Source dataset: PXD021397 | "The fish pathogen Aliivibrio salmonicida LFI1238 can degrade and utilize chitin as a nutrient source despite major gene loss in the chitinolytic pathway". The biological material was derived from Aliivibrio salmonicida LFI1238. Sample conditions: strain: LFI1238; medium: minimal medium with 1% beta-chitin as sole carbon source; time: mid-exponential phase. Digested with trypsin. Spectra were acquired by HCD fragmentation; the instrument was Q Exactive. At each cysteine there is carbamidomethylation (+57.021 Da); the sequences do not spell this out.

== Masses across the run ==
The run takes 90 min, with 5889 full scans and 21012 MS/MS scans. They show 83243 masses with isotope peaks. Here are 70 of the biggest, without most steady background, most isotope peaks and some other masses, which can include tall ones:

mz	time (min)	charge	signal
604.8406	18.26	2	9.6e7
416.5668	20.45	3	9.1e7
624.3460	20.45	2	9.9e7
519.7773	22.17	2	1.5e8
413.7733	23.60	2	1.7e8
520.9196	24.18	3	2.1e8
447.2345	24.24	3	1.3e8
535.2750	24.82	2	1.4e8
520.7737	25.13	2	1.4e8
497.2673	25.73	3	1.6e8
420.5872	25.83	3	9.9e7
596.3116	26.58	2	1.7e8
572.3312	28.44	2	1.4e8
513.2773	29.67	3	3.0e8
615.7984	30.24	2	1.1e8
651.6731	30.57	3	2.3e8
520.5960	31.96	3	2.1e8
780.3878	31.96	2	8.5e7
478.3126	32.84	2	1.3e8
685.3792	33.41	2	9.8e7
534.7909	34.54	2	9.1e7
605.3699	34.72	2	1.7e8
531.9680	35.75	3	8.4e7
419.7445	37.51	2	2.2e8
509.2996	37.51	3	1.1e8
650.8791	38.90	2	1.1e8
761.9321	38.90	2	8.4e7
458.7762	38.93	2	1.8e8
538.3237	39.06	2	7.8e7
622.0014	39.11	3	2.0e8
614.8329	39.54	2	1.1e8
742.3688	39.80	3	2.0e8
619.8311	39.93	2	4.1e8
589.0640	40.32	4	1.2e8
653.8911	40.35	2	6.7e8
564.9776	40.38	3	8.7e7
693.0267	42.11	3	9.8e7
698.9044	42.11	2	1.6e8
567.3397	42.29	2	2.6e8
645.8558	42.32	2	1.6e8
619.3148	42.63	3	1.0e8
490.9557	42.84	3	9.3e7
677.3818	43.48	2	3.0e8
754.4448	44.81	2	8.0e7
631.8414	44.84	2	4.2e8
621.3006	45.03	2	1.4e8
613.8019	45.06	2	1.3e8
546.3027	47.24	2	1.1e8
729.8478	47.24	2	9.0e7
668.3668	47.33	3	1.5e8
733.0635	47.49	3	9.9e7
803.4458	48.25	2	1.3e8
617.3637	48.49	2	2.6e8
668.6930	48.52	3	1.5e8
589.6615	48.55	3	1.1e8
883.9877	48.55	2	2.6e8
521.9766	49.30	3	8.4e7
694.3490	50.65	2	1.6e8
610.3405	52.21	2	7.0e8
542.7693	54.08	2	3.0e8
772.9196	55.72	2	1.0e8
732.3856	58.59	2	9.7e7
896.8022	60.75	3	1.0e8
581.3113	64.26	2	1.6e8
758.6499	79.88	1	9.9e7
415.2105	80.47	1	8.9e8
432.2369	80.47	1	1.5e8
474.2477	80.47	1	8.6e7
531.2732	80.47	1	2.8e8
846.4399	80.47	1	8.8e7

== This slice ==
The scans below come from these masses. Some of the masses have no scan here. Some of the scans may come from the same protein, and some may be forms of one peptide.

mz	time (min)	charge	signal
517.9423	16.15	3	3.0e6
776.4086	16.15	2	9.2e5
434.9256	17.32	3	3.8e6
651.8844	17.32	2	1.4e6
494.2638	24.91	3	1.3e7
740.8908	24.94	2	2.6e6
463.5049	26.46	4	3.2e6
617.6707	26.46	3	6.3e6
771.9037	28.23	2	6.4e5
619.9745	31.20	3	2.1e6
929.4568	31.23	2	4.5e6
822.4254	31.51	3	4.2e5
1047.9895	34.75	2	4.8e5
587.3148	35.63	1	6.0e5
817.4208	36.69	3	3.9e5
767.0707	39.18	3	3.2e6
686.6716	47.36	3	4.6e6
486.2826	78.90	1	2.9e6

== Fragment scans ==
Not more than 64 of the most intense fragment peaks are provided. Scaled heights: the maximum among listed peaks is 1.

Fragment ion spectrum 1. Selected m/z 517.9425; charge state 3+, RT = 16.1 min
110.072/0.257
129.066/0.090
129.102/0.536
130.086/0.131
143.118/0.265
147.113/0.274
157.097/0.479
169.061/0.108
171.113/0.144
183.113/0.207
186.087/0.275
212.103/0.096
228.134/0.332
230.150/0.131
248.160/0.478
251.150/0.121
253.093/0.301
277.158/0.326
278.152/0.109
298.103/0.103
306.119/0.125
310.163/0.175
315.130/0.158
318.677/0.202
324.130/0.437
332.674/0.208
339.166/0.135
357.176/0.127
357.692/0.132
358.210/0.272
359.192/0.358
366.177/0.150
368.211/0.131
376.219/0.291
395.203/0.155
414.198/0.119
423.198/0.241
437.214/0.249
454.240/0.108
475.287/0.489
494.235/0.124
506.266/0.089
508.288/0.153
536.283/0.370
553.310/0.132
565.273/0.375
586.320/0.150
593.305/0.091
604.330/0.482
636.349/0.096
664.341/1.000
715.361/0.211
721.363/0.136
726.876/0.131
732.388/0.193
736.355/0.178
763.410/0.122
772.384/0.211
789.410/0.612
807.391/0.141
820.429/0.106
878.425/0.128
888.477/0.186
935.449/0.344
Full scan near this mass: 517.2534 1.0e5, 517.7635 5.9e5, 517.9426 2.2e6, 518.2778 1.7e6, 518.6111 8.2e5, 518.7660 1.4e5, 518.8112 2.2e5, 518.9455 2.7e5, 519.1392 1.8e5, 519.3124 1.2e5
Peak assignments:
imm H: 110.072
y1-H2O: 129.102
y1-NH3: 130.086
a2: 143.118
y1: 147.113
internal VG: 157.097
b2: 171.113
internal GQ: 186.087
b4^2+: 212.103
internal QV: 228.134
y2-H2O: 230.150
y2: 248.160
internal HL: 251.150
internal DH: 253.093
internal GQE: 315.130
internal ADH: 324.130
b6^2+: 332.674
internal QEV-H2O: 339.166
internal QEV: 357.176
y6-H2O^2+: 357.692
y3-H2O: 358.210
y3-NH3: 359.192
internal DHL: 366.177
y3: 376.219
a4: 395.203
internal VGQE: 414.198
b4: 423.198
internal ADHL: 437.214
y4: 475.287
internal DHLQ: 494.235
a5: 508.288
b5: 536.283
y5-H2O: 586.320
y5: 604.330
a6: 636.349
b6: 664.341
y6-NH3: 715.361
y13^2+: 726.876
y6: 732.388
b7: 763.410
y7-NH3: 772.384
y7: 789.410
b8: 820.429
y8: 888.477
Top hit: VADHLQVGQEVQTK
How sure: very strong
Could also be: none in contention
Protein: Polyribonucleotide nucleotidyltransferase (pnp, B6ENE6)

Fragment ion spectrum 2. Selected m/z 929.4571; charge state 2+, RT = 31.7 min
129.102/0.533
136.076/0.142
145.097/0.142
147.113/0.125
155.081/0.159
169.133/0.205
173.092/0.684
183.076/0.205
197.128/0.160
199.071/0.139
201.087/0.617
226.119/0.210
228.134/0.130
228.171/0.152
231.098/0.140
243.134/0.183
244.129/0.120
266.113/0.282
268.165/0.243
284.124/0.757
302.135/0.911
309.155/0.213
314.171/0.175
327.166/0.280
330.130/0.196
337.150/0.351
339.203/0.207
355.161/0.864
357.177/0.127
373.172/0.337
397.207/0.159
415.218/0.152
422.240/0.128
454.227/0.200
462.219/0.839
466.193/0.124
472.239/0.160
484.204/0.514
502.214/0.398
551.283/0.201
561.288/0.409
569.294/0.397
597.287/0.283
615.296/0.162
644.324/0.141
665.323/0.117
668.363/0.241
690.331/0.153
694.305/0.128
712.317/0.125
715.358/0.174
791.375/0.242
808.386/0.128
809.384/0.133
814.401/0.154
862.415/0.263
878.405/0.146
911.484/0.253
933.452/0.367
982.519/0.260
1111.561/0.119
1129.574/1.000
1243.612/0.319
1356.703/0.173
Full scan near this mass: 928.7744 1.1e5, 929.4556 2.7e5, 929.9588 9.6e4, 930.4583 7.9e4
Peak assignments:
internal PV-CO: 169.133
a2: 173.092
b2-H2O: 183.076
internal PV: 197.128
b2: 201.087
internal LN: 228.134
internal VK: 228.171
internal TE: 231.098
internal EL: 243.134
internal KD: 244.129
internal PVA: 268.165
b3-H2O: 284.124
b3: 302.135
internal AEL: 314.171
internal PVAA: 339.203
b4-H2O: 355.161
internal ELN: 357.177
b4: 373.172
internal TAEL: 415.218
internal ELNP: 454.227
y4: 462.219
internal EVKD: 472.239
b5-H2O: 484.204
b5: 502.214
y5: 561.288
internal PVAATE: 569.294
b6-H2O: 597.287
b6: 615.296
y6: 690.331
b7-NH3: 712.317
y7: 791.375
b8-H2O: 808.386
b8-H2O isotope: 809.384
y8: 862.415
y9: 933.452
y11-H2O: 1111.561
y11: 1129.574
y12: 1243.612
y13: 1356.703
Top hit: EATAELNPVAATEVKDAE
How sure: very strong
Could also be: none in contention
Protein: Polyribonucleotide nucleotidyltransferase (pnp, B6ENE6)

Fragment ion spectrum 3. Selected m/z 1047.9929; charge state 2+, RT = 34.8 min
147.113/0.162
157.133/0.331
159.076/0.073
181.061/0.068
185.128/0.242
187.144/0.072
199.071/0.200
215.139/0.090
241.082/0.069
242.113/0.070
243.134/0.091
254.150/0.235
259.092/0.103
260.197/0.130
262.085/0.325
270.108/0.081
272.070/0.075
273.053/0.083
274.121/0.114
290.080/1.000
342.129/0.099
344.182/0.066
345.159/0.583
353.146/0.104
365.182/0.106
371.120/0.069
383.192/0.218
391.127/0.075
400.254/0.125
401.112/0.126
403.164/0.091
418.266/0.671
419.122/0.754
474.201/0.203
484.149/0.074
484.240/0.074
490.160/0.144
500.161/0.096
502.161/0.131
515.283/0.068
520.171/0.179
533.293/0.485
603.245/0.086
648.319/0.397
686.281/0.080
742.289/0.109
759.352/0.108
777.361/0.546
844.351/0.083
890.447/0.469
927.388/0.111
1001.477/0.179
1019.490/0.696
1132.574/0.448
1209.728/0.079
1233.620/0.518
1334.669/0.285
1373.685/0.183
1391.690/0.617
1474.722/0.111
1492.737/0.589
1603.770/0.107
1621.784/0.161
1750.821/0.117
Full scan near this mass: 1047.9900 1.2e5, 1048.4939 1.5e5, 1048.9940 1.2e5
Peak assignments:
y1: 147.113
a2: 157.133
internal TG: 159.076
b2: 185.128
internal TI-CO: 187.144
internal TI: 215.139
internal EE-H2O: 241.082
internal IE: 243.134
internal EE: 259.092
y2: 260.197
internal CE-CO: 262.085
internal CE-H2O: 272.070
internal LC: 274.121
internal CE: 290.080
internal TIE: 344.182
b3: 345.159
y4-H2O: 400.254
internal CEE-H2O: 401.112
internal LCE: 403.164
y4: 418.266
internal CEE: 419.122
b4: 474.201
y5-H2O: 515.283
internal CEET: 520.171
y5: 533.293
b5: 603.245
y6: 648.319
b6-H2O: 686.281
y7-H2O: 759.352
y7: 777.361
b8-H2O: 844.351
y8: 890.447
y9-H2O: 1001.477
y9: 1019.490
y10: 1132.574
y11: 1233.620
y12: 1334.669
y13-H2O: 1373.685
y13: 1391.690
y14-H2O: 1474.722
y14: 1492.737
y15-H2O: 1603.770
y15: 1621.784
y16: 1750.821
Top hit: ALCEETGTTIEIEDDGTIK
How sure: very strong
Could also be: none in contention
Protein: Polyribonucleotide nucleotidyltransferase (pnp, B6ENE6)

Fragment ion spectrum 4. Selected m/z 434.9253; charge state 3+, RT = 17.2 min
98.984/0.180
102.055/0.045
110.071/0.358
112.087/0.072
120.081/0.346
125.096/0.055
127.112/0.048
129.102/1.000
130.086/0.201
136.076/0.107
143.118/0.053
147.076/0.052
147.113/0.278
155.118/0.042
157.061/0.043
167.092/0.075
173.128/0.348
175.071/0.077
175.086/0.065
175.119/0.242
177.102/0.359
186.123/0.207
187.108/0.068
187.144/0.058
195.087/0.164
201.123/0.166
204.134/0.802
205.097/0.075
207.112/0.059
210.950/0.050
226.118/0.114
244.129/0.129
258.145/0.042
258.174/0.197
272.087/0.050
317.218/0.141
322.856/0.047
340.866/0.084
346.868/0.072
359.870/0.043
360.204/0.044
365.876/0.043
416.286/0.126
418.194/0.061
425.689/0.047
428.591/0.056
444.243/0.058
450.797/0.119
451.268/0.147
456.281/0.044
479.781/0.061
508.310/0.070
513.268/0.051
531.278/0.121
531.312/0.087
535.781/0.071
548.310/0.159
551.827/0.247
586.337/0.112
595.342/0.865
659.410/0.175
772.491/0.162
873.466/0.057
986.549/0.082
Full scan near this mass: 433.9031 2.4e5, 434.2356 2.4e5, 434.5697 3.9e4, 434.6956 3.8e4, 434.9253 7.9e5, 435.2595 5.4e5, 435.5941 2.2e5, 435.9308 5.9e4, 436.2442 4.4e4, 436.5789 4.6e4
Peak assignments:
y1-H2O: 129.102
y1-NH3: 130.086
internal SS-CO: 147.076
y1: 147.113
internal SS-H2O: 157.061
a2: 173.128
internal SS: 175.071
y2-H2O: 186.123
y2-NH3: 187.108
b2: 201.123
y2: 204.134
internal DK: 244.129
y3: 317.218
y4: 416.286
internal SSDK: 418.194
b8^2+: 444.243
y8^2+: 450.797
internal IKDV: 456.281
y9^2+: 508.310
b5-H2O: 513.268
b5: 531.278
y5: 531.312
y10^2+: 551.827
y11-H2O^2+: 586.337
y11^2+: 595.342
y6: 659.410
y7: 772.491
b9: 986.549
Top hit: ISSDKIKDVIGK
How sure: very strong
Could also be: none in contention
Protein: Polyribonucleotide nucleotidyltransferase (pnp, B6ENE6)

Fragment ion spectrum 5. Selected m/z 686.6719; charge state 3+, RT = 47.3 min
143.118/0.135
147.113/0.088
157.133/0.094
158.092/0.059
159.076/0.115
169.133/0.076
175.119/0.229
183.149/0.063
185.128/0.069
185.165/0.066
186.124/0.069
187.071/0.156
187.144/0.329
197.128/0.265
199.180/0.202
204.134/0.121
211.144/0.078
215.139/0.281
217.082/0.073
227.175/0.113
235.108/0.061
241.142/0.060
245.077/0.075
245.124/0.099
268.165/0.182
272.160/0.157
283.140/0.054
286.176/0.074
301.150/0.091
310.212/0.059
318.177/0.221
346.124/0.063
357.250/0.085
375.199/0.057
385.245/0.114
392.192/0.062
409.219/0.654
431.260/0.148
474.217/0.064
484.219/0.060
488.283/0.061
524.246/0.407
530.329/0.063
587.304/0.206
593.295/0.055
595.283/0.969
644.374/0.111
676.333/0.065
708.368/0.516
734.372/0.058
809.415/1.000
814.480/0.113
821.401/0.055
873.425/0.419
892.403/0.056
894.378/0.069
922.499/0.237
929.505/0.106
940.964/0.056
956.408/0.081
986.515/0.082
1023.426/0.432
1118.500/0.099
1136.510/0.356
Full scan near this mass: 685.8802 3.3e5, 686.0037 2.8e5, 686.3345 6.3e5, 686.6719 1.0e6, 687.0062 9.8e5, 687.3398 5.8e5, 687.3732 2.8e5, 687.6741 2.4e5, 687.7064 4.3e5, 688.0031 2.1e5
Peak assignments:
internal LA-CO: 157.133
y1-NH3: 158.092
a2: 159.076
y1: 175.119
internal LA: 185.128
b2: 187.071
internal IT-CO: 187.144
internal IT-H2O: 197.128
internal II-CO: 199.180
internal IT: 215.139
internal ES: 217.082
internal II: 227.175
internal SF: 235.108
internal DE: 245.077
y2-NH3: 245.124
internal TLA-H2O: 268.165
internal TLA: 286.176
internal TDE: 346.124
y3-NH3: 392.192
y3: 409.219
internal KTDE: 474.217
y4: 524.246
y5: 595.283
y6: 708.368
y7: 809.415
b8: 894.378
y8: 922.499
b9: 1023.426
b10-H2O: 1118.500
b10: 1136.510
Top hit: ADESFKTDEIITLADFSR
How sure: very strong
Could also be: none in contention
Protein: Elongation factor P-like protein (VSAL_I1536, B6ELB8)

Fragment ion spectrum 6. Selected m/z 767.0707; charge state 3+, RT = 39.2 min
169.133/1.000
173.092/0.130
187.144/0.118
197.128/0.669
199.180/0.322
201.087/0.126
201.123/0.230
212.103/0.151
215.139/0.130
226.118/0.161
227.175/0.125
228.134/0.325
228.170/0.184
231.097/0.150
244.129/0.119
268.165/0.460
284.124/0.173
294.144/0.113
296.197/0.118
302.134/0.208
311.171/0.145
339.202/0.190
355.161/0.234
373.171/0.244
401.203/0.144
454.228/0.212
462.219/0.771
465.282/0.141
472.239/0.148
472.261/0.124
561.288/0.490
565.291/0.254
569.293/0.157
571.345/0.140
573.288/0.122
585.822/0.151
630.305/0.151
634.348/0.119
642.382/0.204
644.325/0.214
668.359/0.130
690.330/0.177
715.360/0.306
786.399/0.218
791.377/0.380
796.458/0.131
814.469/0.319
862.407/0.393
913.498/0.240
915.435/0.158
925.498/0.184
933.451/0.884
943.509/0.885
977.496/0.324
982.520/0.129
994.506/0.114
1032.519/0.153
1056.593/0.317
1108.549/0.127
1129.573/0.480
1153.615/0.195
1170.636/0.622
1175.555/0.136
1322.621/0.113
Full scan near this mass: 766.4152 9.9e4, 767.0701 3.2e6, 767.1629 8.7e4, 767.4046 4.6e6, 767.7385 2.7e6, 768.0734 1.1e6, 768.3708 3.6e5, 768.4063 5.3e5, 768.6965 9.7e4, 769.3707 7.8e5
Relative to scan 2, this peptide measures about 441.29 Da heavier. Recurring here: scan 2's y4, y5, y6, y7, y8, y9 and y11. Moved by the same mass: scan 2's b2 to 642.382 (b6 here), b4 to 814.469 (b8 here), b5 to 943.509 (b9 here), b6 to 1056.593 (b10 here).
Peak assignments:
internal PV-CO: 169.133
internal AT: 173.092
internal PV: 197.128
y2-H2O: 201.087
b2: 201.123
internal NP: 212.103
internal LN: 228.134
internal VK: 228.170
internal TE: 231.097
internal KD: 244.129
internal PVA: 268.165
internal EAT-H2O: 284.124
b3-H2O: 296.197
internal EAT: 302.134
internal NPV: 311.171
internal PVAA: 339.202
internal EATA: 373.171
internal ATEV: 401.203
internal ELNP: 454.228
y4: 462.219
internal EVKD: 472.239
b9^2+: 472.261
y5: 561.288
y11^2+: 565.291
internal PVAATE: 569.293
b5: 571.345
b11^2+: 585.822
b12^2+: 634.348
b6: 642.382
y6: 690.330
y7: 791.377
b8-H2O: 796.458
b8: 814.469
y8: 862.407
y9-H2O: 915.435
b9-H2O: 925.498
y9: 933.451
b9: 943.509
y10: 1032.519
b10: 1056.593
y11: 1129.573
b11-NH3: 1153.615
b11: 1170.636
Top hit: LSIKEATAELNPVAATEVKDAE
How sure: very strong
Could also be: none in contention
Protein: Polyribonucleotide nucleotidyltransferase (pnp, B6ENE6)
Likely interfering peptide: IITHPNFNGNTLDNDIM[Oxidation]LIK (3+), giving b2 227.175, b4 465.282, y8 977.496, b9 994.506, b10 1108.549

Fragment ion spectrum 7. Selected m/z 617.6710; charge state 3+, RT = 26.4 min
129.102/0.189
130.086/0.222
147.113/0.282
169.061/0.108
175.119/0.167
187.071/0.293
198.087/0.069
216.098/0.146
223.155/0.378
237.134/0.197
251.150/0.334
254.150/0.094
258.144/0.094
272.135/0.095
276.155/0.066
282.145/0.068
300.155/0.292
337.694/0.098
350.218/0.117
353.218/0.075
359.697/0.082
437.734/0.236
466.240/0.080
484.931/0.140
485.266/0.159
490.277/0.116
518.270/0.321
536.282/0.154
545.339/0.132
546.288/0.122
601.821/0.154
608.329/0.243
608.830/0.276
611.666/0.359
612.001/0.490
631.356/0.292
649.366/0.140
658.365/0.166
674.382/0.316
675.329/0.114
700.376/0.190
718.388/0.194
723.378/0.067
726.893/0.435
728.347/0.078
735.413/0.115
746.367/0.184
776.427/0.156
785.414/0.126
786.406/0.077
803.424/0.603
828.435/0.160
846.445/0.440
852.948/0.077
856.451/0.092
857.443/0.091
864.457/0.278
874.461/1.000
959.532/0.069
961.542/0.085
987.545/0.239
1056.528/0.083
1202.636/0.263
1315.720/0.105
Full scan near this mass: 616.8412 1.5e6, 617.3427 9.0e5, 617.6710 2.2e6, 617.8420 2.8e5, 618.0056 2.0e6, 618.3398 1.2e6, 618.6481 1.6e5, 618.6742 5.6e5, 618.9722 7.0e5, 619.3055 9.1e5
Peak assignments:
y1-H2O: 129.102
y1-NH3: 130.086
y1: 147.113
b2-H2O: 169.061
b2: 187.071
internal SQ-H2O: 198.087
internal SQ: 216.098
internal HI-CO: 223.155
internal VH: 237.134
internal HI: 251.150
y2-H2O: 258.144
y2: 276.155
b3-H2O: 282.145
b3: 300.155
y5^2+: 337.694
internal LVH: 350.218
b7-H2O^2+: 359.697
y7^2+: 437.734
internal HISQ: 466.240
y8-H2O^2+: 485.266
b5-H2O: 518.270
b5: 536.282
y4: 545.339
y10^2+: 601.821
precursor-H2O^3+: 611.666
precursor-H2O^3+ isotope: 612.001
b6-H2O: 631.356
b6: 649.366
y11^2+: 658.365
y5: 674.382
b7-H2O: 718.388
b13-NH3^2+: 723.378
y12^2+: 726.893
y13^2+: 776.427
y6-H2O: 785.414
y6: 803.424
b8-H2O: 846.445
b15^2+: 852.948
y7-H2O: 856.451
y7-NH3: 857.443
b8: 864.457
y7: 874.461
b9-H2O: 959.532
y8: 987.545
y10: 1202.636
y11: 1315.720
Top hit: EGLVHISQIAEERIEK
How sure: very strong
Could also be: none in contention
Protein: Polyribonucleotide nucleotidyltransferase (pnp, B6ENE6)

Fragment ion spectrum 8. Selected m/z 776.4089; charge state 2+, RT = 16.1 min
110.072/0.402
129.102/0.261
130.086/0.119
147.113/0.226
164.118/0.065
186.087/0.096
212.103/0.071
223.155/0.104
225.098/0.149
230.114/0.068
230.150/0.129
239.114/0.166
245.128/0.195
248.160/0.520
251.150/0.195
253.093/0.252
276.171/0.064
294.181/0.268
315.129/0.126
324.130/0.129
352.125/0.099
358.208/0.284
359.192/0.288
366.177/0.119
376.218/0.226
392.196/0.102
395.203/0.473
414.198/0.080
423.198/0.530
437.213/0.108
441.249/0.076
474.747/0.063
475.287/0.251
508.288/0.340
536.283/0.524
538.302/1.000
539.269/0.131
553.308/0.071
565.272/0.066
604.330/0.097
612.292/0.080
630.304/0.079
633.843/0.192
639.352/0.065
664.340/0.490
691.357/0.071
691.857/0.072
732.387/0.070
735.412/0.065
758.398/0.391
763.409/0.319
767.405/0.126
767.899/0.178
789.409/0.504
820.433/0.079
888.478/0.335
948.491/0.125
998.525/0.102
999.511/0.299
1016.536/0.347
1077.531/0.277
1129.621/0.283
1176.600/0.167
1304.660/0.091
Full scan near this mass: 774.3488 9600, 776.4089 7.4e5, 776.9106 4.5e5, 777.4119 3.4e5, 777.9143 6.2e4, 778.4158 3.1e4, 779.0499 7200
The same neutral mass as scan 1, in a different charge state and at about the same time. The peaks in common include that scan's y1, y2, y3, y4, y5, y6, y7 and y8.
Peak assignments:
imm H: 110.072
y1-H2O: 129.102
y1-NH3: 130.086
y1: 147.113
internal GQ: 186.087
internal QT-H2O: 212.103
internal HL-CO: 223.155
internal DH-CO: 225.098
internal QT: 230.114
y2-H2O: 230.150
y2: 248.160
internal HL: 251.150
internal DH: 253.093
internal GQE: 315.129
internal ADH: 324.130
y3-H2O: 358.208
y3-NH3: 359.192
internal DHL: 366.177
y3: 376.218
a4: 395.203
internal VGQE: 414.198
b4: 423.198
internal ADHL: 437.213
b9^2+: 474.747
y4: 475.287
a5: 508.288
b5: 536.283
b10^2+: 539.269
y5: 604.330
y11^2+: 633.843
b6: 664.340
y12^2+: 691.357
y12^2+ isotope: 691.857
y6: 732.387
a7: 735.412
b7: 763.409
precursor-H2O^2+: 767.405
precursor-NH3^2+: 767.899
y7: 789.409
b8: 820.433
y8: 888.478
b9: 948.491
y9-H2O: 998.525
y9-NH3: 999.511
y9: 1016.536
b10: 1077.531
y10: 1129.621
b11: 1176.600
b12: 1304.660
Top hit: VADHLQVGQEVQTK
How sure: very strong
Could also be: none in contention
Protein: Polyribonucleotide nucleotidyltransferase (pnp, B6ENE6)

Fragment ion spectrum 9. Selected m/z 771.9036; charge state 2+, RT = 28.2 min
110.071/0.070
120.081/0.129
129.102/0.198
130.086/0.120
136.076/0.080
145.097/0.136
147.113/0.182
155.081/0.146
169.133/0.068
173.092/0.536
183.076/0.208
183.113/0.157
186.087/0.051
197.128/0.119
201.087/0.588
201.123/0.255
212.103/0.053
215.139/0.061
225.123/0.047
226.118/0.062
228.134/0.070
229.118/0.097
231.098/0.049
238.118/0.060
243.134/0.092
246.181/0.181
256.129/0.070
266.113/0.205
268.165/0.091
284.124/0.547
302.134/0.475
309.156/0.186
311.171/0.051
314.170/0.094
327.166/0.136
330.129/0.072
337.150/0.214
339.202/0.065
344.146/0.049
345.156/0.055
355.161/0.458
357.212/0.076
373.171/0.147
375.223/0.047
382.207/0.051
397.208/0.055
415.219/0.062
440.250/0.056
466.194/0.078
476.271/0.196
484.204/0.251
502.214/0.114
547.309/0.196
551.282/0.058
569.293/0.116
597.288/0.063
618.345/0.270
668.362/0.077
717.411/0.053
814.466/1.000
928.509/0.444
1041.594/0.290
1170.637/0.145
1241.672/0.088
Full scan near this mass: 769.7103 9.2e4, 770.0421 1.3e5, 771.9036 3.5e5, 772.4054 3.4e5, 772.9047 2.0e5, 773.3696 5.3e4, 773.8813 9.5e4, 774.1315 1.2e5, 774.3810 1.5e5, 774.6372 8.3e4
Relative to scan 2, this peptide measures about 315.11 Da lighter. Recurring here: scan 2's b2, b3, b4 and b5. Moved by the same mass: scan 2's y4 to 147.113 (y1 here), y5 to 246.181 (y2 here), y6 to 375.223 (y3 here), y7 to 476.271 (y4 here), y8 to 547.309 (y5 here).
Peak assignments:
y1-H2O: 129.102
y1-NH3: 130.086
y1: 147.113
internal PV-CO: 169.133
a2: 173.092
b2-H2O: 183.076
internal PV: 197.128
b2: 201.087
internal EV-CO: 201.123
internal NP: 212.103
internal EL-CO: 215.139
internal EL-H2O: 225.123
internal LN: 228.134
internal EV: 229.118
internal TE: 231.098
internal EL: 243.134
y2: 246.181
internal PVA: 268.165
b3-H2O: 284.124
b3: 302.134
internal NPV: 311.171
internal AEL: 314.170
internal PVAA: 339.202
b4-H2O: 355.161
y3-H2O: 357.212
b4: 373.171
y3: 375.223
internal NPVA: 382.207
internal TAEL: 415.219
internal PVAAT: 440.250
y4: 476.271
b5-H2O: 484.204
b5: 502.214
y5: 547.309
internal PVAATE: 569.293
b6-H2O: 597.288
y6: 618.345
y7: 717.411
y8: 814.466
y9: 928.509
y10: 1041.594
y11: 1170.637
y12: 1241.672
Top hit: EATAELNPVAATEVK
How sure: very strong
Could also be: none in contention
Protein: Polyribonucleotide nucleotidyltransferase (pnp, B6ENE6)

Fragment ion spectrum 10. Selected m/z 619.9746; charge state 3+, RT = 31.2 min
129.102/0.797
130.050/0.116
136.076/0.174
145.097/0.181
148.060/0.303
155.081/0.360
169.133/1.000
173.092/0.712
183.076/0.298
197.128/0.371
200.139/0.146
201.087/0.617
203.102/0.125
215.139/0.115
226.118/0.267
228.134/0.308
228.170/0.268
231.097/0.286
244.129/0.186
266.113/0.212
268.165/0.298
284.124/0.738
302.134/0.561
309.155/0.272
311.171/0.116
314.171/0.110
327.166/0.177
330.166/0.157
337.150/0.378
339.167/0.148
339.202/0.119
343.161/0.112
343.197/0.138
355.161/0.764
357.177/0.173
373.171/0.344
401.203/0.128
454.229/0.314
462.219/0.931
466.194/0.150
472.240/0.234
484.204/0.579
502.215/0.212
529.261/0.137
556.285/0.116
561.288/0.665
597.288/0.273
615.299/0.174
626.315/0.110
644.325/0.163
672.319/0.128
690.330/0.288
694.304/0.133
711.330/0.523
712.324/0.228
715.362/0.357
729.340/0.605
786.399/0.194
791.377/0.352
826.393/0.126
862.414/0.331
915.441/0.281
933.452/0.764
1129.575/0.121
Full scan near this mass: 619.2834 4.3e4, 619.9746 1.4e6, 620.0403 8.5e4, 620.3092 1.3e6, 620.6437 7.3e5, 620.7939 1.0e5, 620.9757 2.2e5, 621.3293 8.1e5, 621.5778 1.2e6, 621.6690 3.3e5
Same neutral mass as scan 2, at another charge and at about the same time. Shared peaks include that scan's b6, y4, y5, y6, y7, y8, y9 and y11.
Peak assignments:
y1-H2O: 130.050
y1: 148.060
internal PV-CO: 169.133
a2: 173.092
b2-H2O: 183.076
internal PV: 197.128
internal LN-CO: 200.139
b2: 201.087
internal TE-CO: 203.102
internal LN: 228.134
internal VK: 228.170
internal TE: 231.097
internal KD: 244.129
internal PVA: 268.165
b3-H2O: 284.124
b3: 302.134
internal NPV: 311.171
internal AEL: 314.171
internal TEV: 330.166
internal ELN-H2O: 339.167
internal PVAA: 339.202
internal VKD: 343.197
b4-H2O: 355.161
internal ELN: 357.177
b4: 373.171
internal ATEV: 401.203
internal ELNP: 454.229
y4: 462.219
internal EVKD: 472.240
b5-H2O: 484.204
b5: 502.215
y11-H2O^2+: 556.285
y5: 561.288
b6-H2O: 597.288
b6: 615.299
y6-H2O: 672.319
y6: 690.330
b7-H2O: 711.330
b7: 729.340
y7: 791.377
b8: 826.393
y8: 862.414
y9-H2O: 915.441
y9: 933.452
y11: 1129.575
Top hit: EATAELNPVAATEVKDAE
How sure: very strong
Could also be: none in contention
Protein: Polyribonucleotide nucleotidyltransferase (pnp, B6ENE6)

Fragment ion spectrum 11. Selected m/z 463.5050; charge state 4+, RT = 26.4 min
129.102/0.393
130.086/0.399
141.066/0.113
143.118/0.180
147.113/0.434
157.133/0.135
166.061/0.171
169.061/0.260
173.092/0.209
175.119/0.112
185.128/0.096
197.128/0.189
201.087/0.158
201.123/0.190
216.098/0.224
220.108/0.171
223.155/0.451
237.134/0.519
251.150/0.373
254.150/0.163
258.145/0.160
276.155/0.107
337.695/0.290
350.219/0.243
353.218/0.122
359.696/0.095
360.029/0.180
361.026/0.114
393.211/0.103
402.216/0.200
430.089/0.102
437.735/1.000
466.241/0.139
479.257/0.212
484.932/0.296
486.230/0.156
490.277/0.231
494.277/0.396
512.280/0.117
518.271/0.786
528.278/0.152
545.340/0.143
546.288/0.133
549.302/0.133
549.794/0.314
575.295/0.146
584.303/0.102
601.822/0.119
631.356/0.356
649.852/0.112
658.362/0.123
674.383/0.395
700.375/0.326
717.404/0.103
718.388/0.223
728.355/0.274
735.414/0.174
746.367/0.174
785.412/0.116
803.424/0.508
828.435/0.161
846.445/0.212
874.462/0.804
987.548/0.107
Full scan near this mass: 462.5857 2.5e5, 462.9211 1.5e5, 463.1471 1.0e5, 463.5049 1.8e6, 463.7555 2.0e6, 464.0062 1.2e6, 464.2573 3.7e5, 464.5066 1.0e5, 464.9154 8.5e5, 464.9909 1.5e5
Same neutral mass as scan 7, in a different charge state and at about the same time. The peaks in common include that scan's y5, y5^2+, y6, y7, y7^2+, y8, y10^2+ and y11^2+.
Peak assignments:
y1-H2O: 129.102
y1-NH3: 130.086
y1: 147.113
internal IA-CO: 157.133
b2-H2O: 169.061
internal AE-CO: 173.092
internal IA: 185.128
internal AE: 201.087
internal IS: 201.123
internal SQ: 216.098
internal HI-CO: 223.155
internal VH: 237.134
internal HI: 251.150
y2-H2O: 258.145
y2: 276.155
y5^2+: 337.695
internal LVH: 350.219
b7-H2O^2+: 359.696
y6-H2O^2+: 393.211
y6^2+: 402.216
y7^2+: 437.735
internal HISQ: 466.241
y12^3+: 484.932
internal AEER: 486.230
y8^2+: 494.277
b5-H2O: 518.271
internal EERI: 528.278
y4: 545.340
y9-H2O^2+: 549.302
y9-NH3^2+: 549.794
y10^2+: 601.822
b6-H2O: 631.356
y11-NH3^2+: 649.852
y11^2+: 658.362
y5: 674.383
b7-H2O: 718.388
y6-H2O: 785.412
y6: 803.424
b8-H2O: 846.445
y7: 874.462
y8: 987.548
Top hit: EGLVHISQIAEERIEK
How sure: very strong
Could also be: none in contention
Protein: Polyribonucleotide nucleotidyltransferase (pnp, B6ENE6)

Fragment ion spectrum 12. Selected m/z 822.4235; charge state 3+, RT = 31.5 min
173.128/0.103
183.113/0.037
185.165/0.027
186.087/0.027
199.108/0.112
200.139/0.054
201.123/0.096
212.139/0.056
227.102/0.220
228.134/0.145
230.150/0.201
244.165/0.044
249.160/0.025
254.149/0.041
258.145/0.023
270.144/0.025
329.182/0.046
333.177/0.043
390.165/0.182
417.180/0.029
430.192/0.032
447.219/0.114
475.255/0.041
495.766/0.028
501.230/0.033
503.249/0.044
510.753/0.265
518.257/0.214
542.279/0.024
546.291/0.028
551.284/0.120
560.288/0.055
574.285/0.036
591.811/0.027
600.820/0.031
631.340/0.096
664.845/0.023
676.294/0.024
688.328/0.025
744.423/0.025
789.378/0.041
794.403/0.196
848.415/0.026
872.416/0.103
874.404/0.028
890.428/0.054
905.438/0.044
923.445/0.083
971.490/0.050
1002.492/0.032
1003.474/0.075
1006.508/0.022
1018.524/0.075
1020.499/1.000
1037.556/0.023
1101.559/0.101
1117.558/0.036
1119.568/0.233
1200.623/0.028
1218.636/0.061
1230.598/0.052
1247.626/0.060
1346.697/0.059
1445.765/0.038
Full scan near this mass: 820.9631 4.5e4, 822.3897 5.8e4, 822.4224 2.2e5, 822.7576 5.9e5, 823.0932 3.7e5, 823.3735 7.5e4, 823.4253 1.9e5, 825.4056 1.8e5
Peak assignments:
internal TV-CO: 173.128
internal TV-H2O: 183.113
internal AN: 186.087
internal PE-CO: 199.108
internal VQ-CO: 200.139
internal TV: 201.123
b2-H2O: 212.139
internal PE: 227.102
internal VQ: 228.134
b2: 230.150
y2-H2O: 258.145
internal PAT: 270.144
internal TVQ: 329.182
y3: 333.177
internal PEY: 390.165
internal PATM[Oxidation]: 417.180
y4-NH3: 430.192
y4: 447.219
y5-NH3: 501.230
internal PEYI: 503.249
y9^2+: 510.753
y5: 518.257
b11-H2O^2+: 551.284
b11^2+: 560.288
internal PEYIA: 574.285
b12-H2O^2+: 600.820
y6: 631.340
b13-H2O^2+: 664.845
internal PEYIAN: 688.328
y7: 794.403
b8: 848.415
b9: 905.438
y8: 923.445
y9-H2O: 1002.492
y9-NH3: 1003.474
b10: 1018.524
y9: 1020.499
b11-H2O: 1101.559
b11: 1119.568
b12-H2O: 1200.623
b12: 1218.636
y11-NH3: 1230.598
y11: 1247.626
b13: 1346.697
b14: 1445.765
Top hit: TKPATM[Oxidation]TTGLTVQVPEYIANGEK
How sure: very strong
Could also be: none in contention
Protein: Elongation factor P-like protein (VSAL_I1536, B6ELB8)

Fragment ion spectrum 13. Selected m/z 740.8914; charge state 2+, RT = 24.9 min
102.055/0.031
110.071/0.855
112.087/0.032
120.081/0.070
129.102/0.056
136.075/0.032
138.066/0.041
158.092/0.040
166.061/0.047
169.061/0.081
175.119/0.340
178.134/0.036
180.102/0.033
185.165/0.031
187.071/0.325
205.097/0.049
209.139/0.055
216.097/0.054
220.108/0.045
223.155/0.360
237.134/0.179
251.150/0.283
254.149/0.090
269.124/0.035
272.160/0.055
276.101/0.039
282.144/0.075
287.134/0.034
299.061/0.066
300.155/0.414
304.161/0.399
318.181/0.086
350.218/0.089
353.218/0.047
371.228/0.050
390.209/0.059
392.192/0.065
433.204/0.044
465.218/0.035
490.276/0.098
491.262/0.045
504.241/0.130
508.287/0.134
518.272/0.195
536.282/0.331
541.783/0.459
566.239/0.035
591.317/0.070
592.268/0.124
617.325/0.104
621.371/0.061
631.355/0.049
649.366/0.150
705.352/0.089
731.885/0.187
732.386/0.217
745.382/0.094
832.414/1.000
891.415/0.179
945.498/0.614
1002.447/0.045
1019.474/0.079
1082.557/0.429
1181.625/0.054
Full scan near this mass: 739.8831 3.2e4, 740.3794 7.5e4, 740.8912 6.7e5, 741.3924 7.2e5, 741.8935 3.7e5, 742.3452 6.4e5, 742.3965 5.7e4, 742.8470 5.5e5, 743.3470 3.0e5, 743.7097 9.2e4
Against scan 11, this peptide measures about 370.22 Da lighter. Shifted by that mass: that scan's y4 to 175.119 (y1 here), y5 to 304.161 (y2 here), y6 to 433.204 (y3 here), y7 to 504.241 (y4 here), y8 to 617.325 (y5 here).
Peak assignments:
a1: 102.055
imm H: 110.071
imm R-NH3: 112.087
y1-NH3: 158.092
b2-H2O: 169.061
y1: 175.119
b2: 187.071
internal VH-CO: 209.139
internal SQ: 216.097
internal HI-CO: 223.155
internal VH: 237.134
internal HI: 251.150
a3: 272.160
b3-H2O: 282.144
y2-NH3: 287.134
b3: 300.155
y2: 304.161
internal LVH: 350.218
y3: 433.204
y4: 504.241
a5: 508.287
b5-H2O: 518.272
b5: 536.282
y9^2+: 541.783
y10^2+: 591.317
y5: 617.325
a6: 621.371
b6-H2O: 631.355
b6: 649.366
precursor-H2O^2+: 731.885
precursor-H2O^2+ isotope: 732.386
y6: 745.382
y7: 832.414
y8: 945.498
y9: 1082.557
y10: 1181.625
Top hit: EGLVHISQIAEER
How sure: very strong
Could also be: none in contention
Protein: Polyribonucleotide nucleotidyltransferase (pnp, B6ENE6)

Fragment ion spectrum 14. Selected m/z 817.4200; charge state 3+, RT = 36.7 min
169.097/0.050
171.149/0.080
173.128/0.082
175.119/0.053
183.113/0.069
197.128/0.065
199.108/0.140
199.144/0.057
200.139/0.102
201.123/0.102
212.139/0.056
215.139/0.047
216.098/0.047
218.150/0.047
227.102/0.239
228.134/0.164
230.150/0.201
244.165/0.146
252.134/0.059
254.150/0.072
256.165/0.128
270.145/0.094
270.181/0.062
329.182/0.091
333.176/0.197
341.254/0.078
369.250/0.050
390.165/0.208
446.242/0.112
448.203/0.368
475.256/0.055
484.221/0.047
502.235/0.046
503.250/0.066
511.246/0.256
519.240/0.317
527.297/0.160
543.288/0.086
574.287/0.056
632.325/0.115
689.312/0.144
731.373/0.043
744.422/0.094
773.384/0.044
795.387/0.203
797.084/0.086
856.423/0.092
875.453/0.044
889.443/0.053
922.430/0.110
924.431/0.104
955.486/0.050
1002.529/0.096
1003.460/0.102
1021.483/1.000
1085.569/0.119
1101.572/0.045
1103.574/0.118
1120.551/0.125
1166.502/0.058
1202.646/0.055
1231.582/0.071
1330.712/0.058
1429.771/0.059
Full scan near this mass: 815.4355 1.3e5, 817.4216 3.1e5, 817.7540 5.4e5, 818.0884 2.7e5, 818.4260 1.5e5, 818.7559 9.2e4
Peak assignments:
internal PA: 169.097
internal TV-CO: 173.128
internal TV-H2O: 183.113
internal VP: 197.128
internal PE-CO: 199.108
internal VQ-CO: 200.139
internal TV: 201.123
b2-H2O: 212.139
internal LT: 215.139
internal PE: 227.102
internal VQ: 228.134
b2: 230.150
internal PAT-H2O: 252.134
internal PAT: 270.145
internal TVQ: 329.182
y3: 333.176
internal PEY: 390.165
y4: 448.203
y9-H2O^2+: 502.235
internal PEYI: 503.250
y9^2+: 511.246
y5: 519.240
b11-H2O^2+: 543.288
internal PEYIA: 574.287
y6: 632.325
internal PEYIAN[Deamidated]: 689.312
b7: 731.373
y7: 795.387
b9: 889.443
y8: 924.431
b10: 1002.529
y9: 1021.483
b11-H2O: 1085.569
b11: 1103.574
y10: 1120.551
b12: 1202.646
y11-NH3: 1231.582
b13: 1330.712
b14: 1429.771
Top hit: TKPATMTTGLTVQVPEYIAN[Deamidated]GEK
How sure: very strong
Could also be: none in contention
Protein: Elongation factor P-like protein (VSAL_I1536, B6ELB8)

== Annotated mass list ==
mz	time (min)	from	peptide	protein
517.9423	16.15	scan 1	VADHLQVGQEVQTK	pnp
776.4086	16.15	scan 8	VADHLQVGQEVQTK	pnp
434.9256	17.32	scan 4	ISSDKIKDVIGK	pnp
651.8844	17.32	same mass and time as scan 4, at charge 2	ISSDKIKDVIGK	pnp
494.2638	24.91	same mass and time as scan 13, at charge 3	EGLVHISQIAEER	pnp
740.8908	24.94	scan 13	EGLVHISQIAEER	pnp
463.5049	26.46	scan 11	EGLVHISQIAEERIEK	pnp
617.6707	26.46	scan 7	EGLVHISQIAEERIEK	pnp
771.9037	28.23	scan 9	EATAELNPVAATEVK	pnp
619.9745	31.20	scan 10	EATAELNPVAATEVKDAE	pnp
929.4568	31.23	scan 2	EATAELNPVAATEVKDAE	pnp
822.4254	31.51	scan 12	TKPATM[Oxidation]TTGLTVQVPEYIANGEK	VSAL_I1536
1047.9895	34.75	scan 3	ALCEETGTTIEIEDDGTIK	pnp
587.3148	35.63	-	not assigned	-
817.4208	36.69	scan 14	TKPATMTTGLTVQVPEYIAN[Deamidated]GEK	VSAL_I1536
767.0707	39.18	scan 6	LSIKEATAELNPVAATEVKDAE	pnp
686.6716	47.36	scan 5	ADESFKTDEIITLADFSR	VSAL_I1536
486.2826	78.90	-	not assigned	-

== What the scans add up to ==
- Scans 1, 2, 3, 4, 6, 7, 8, 9, 10, 11 and 13: 8 peptides of Polyribonucleotide nucleotidyltransferase (pnp, B6ENE6). These scans cover residues 561-572, 579-597, 647-676 and 688-709 of its 709 residues.
- Scans 5, 12 and 14: 2 peptides of Elongation factor P-like protein (VSAL_I1536, B6ELB8). These scans cover residues 52-69 and 152-174 of its 188 residues.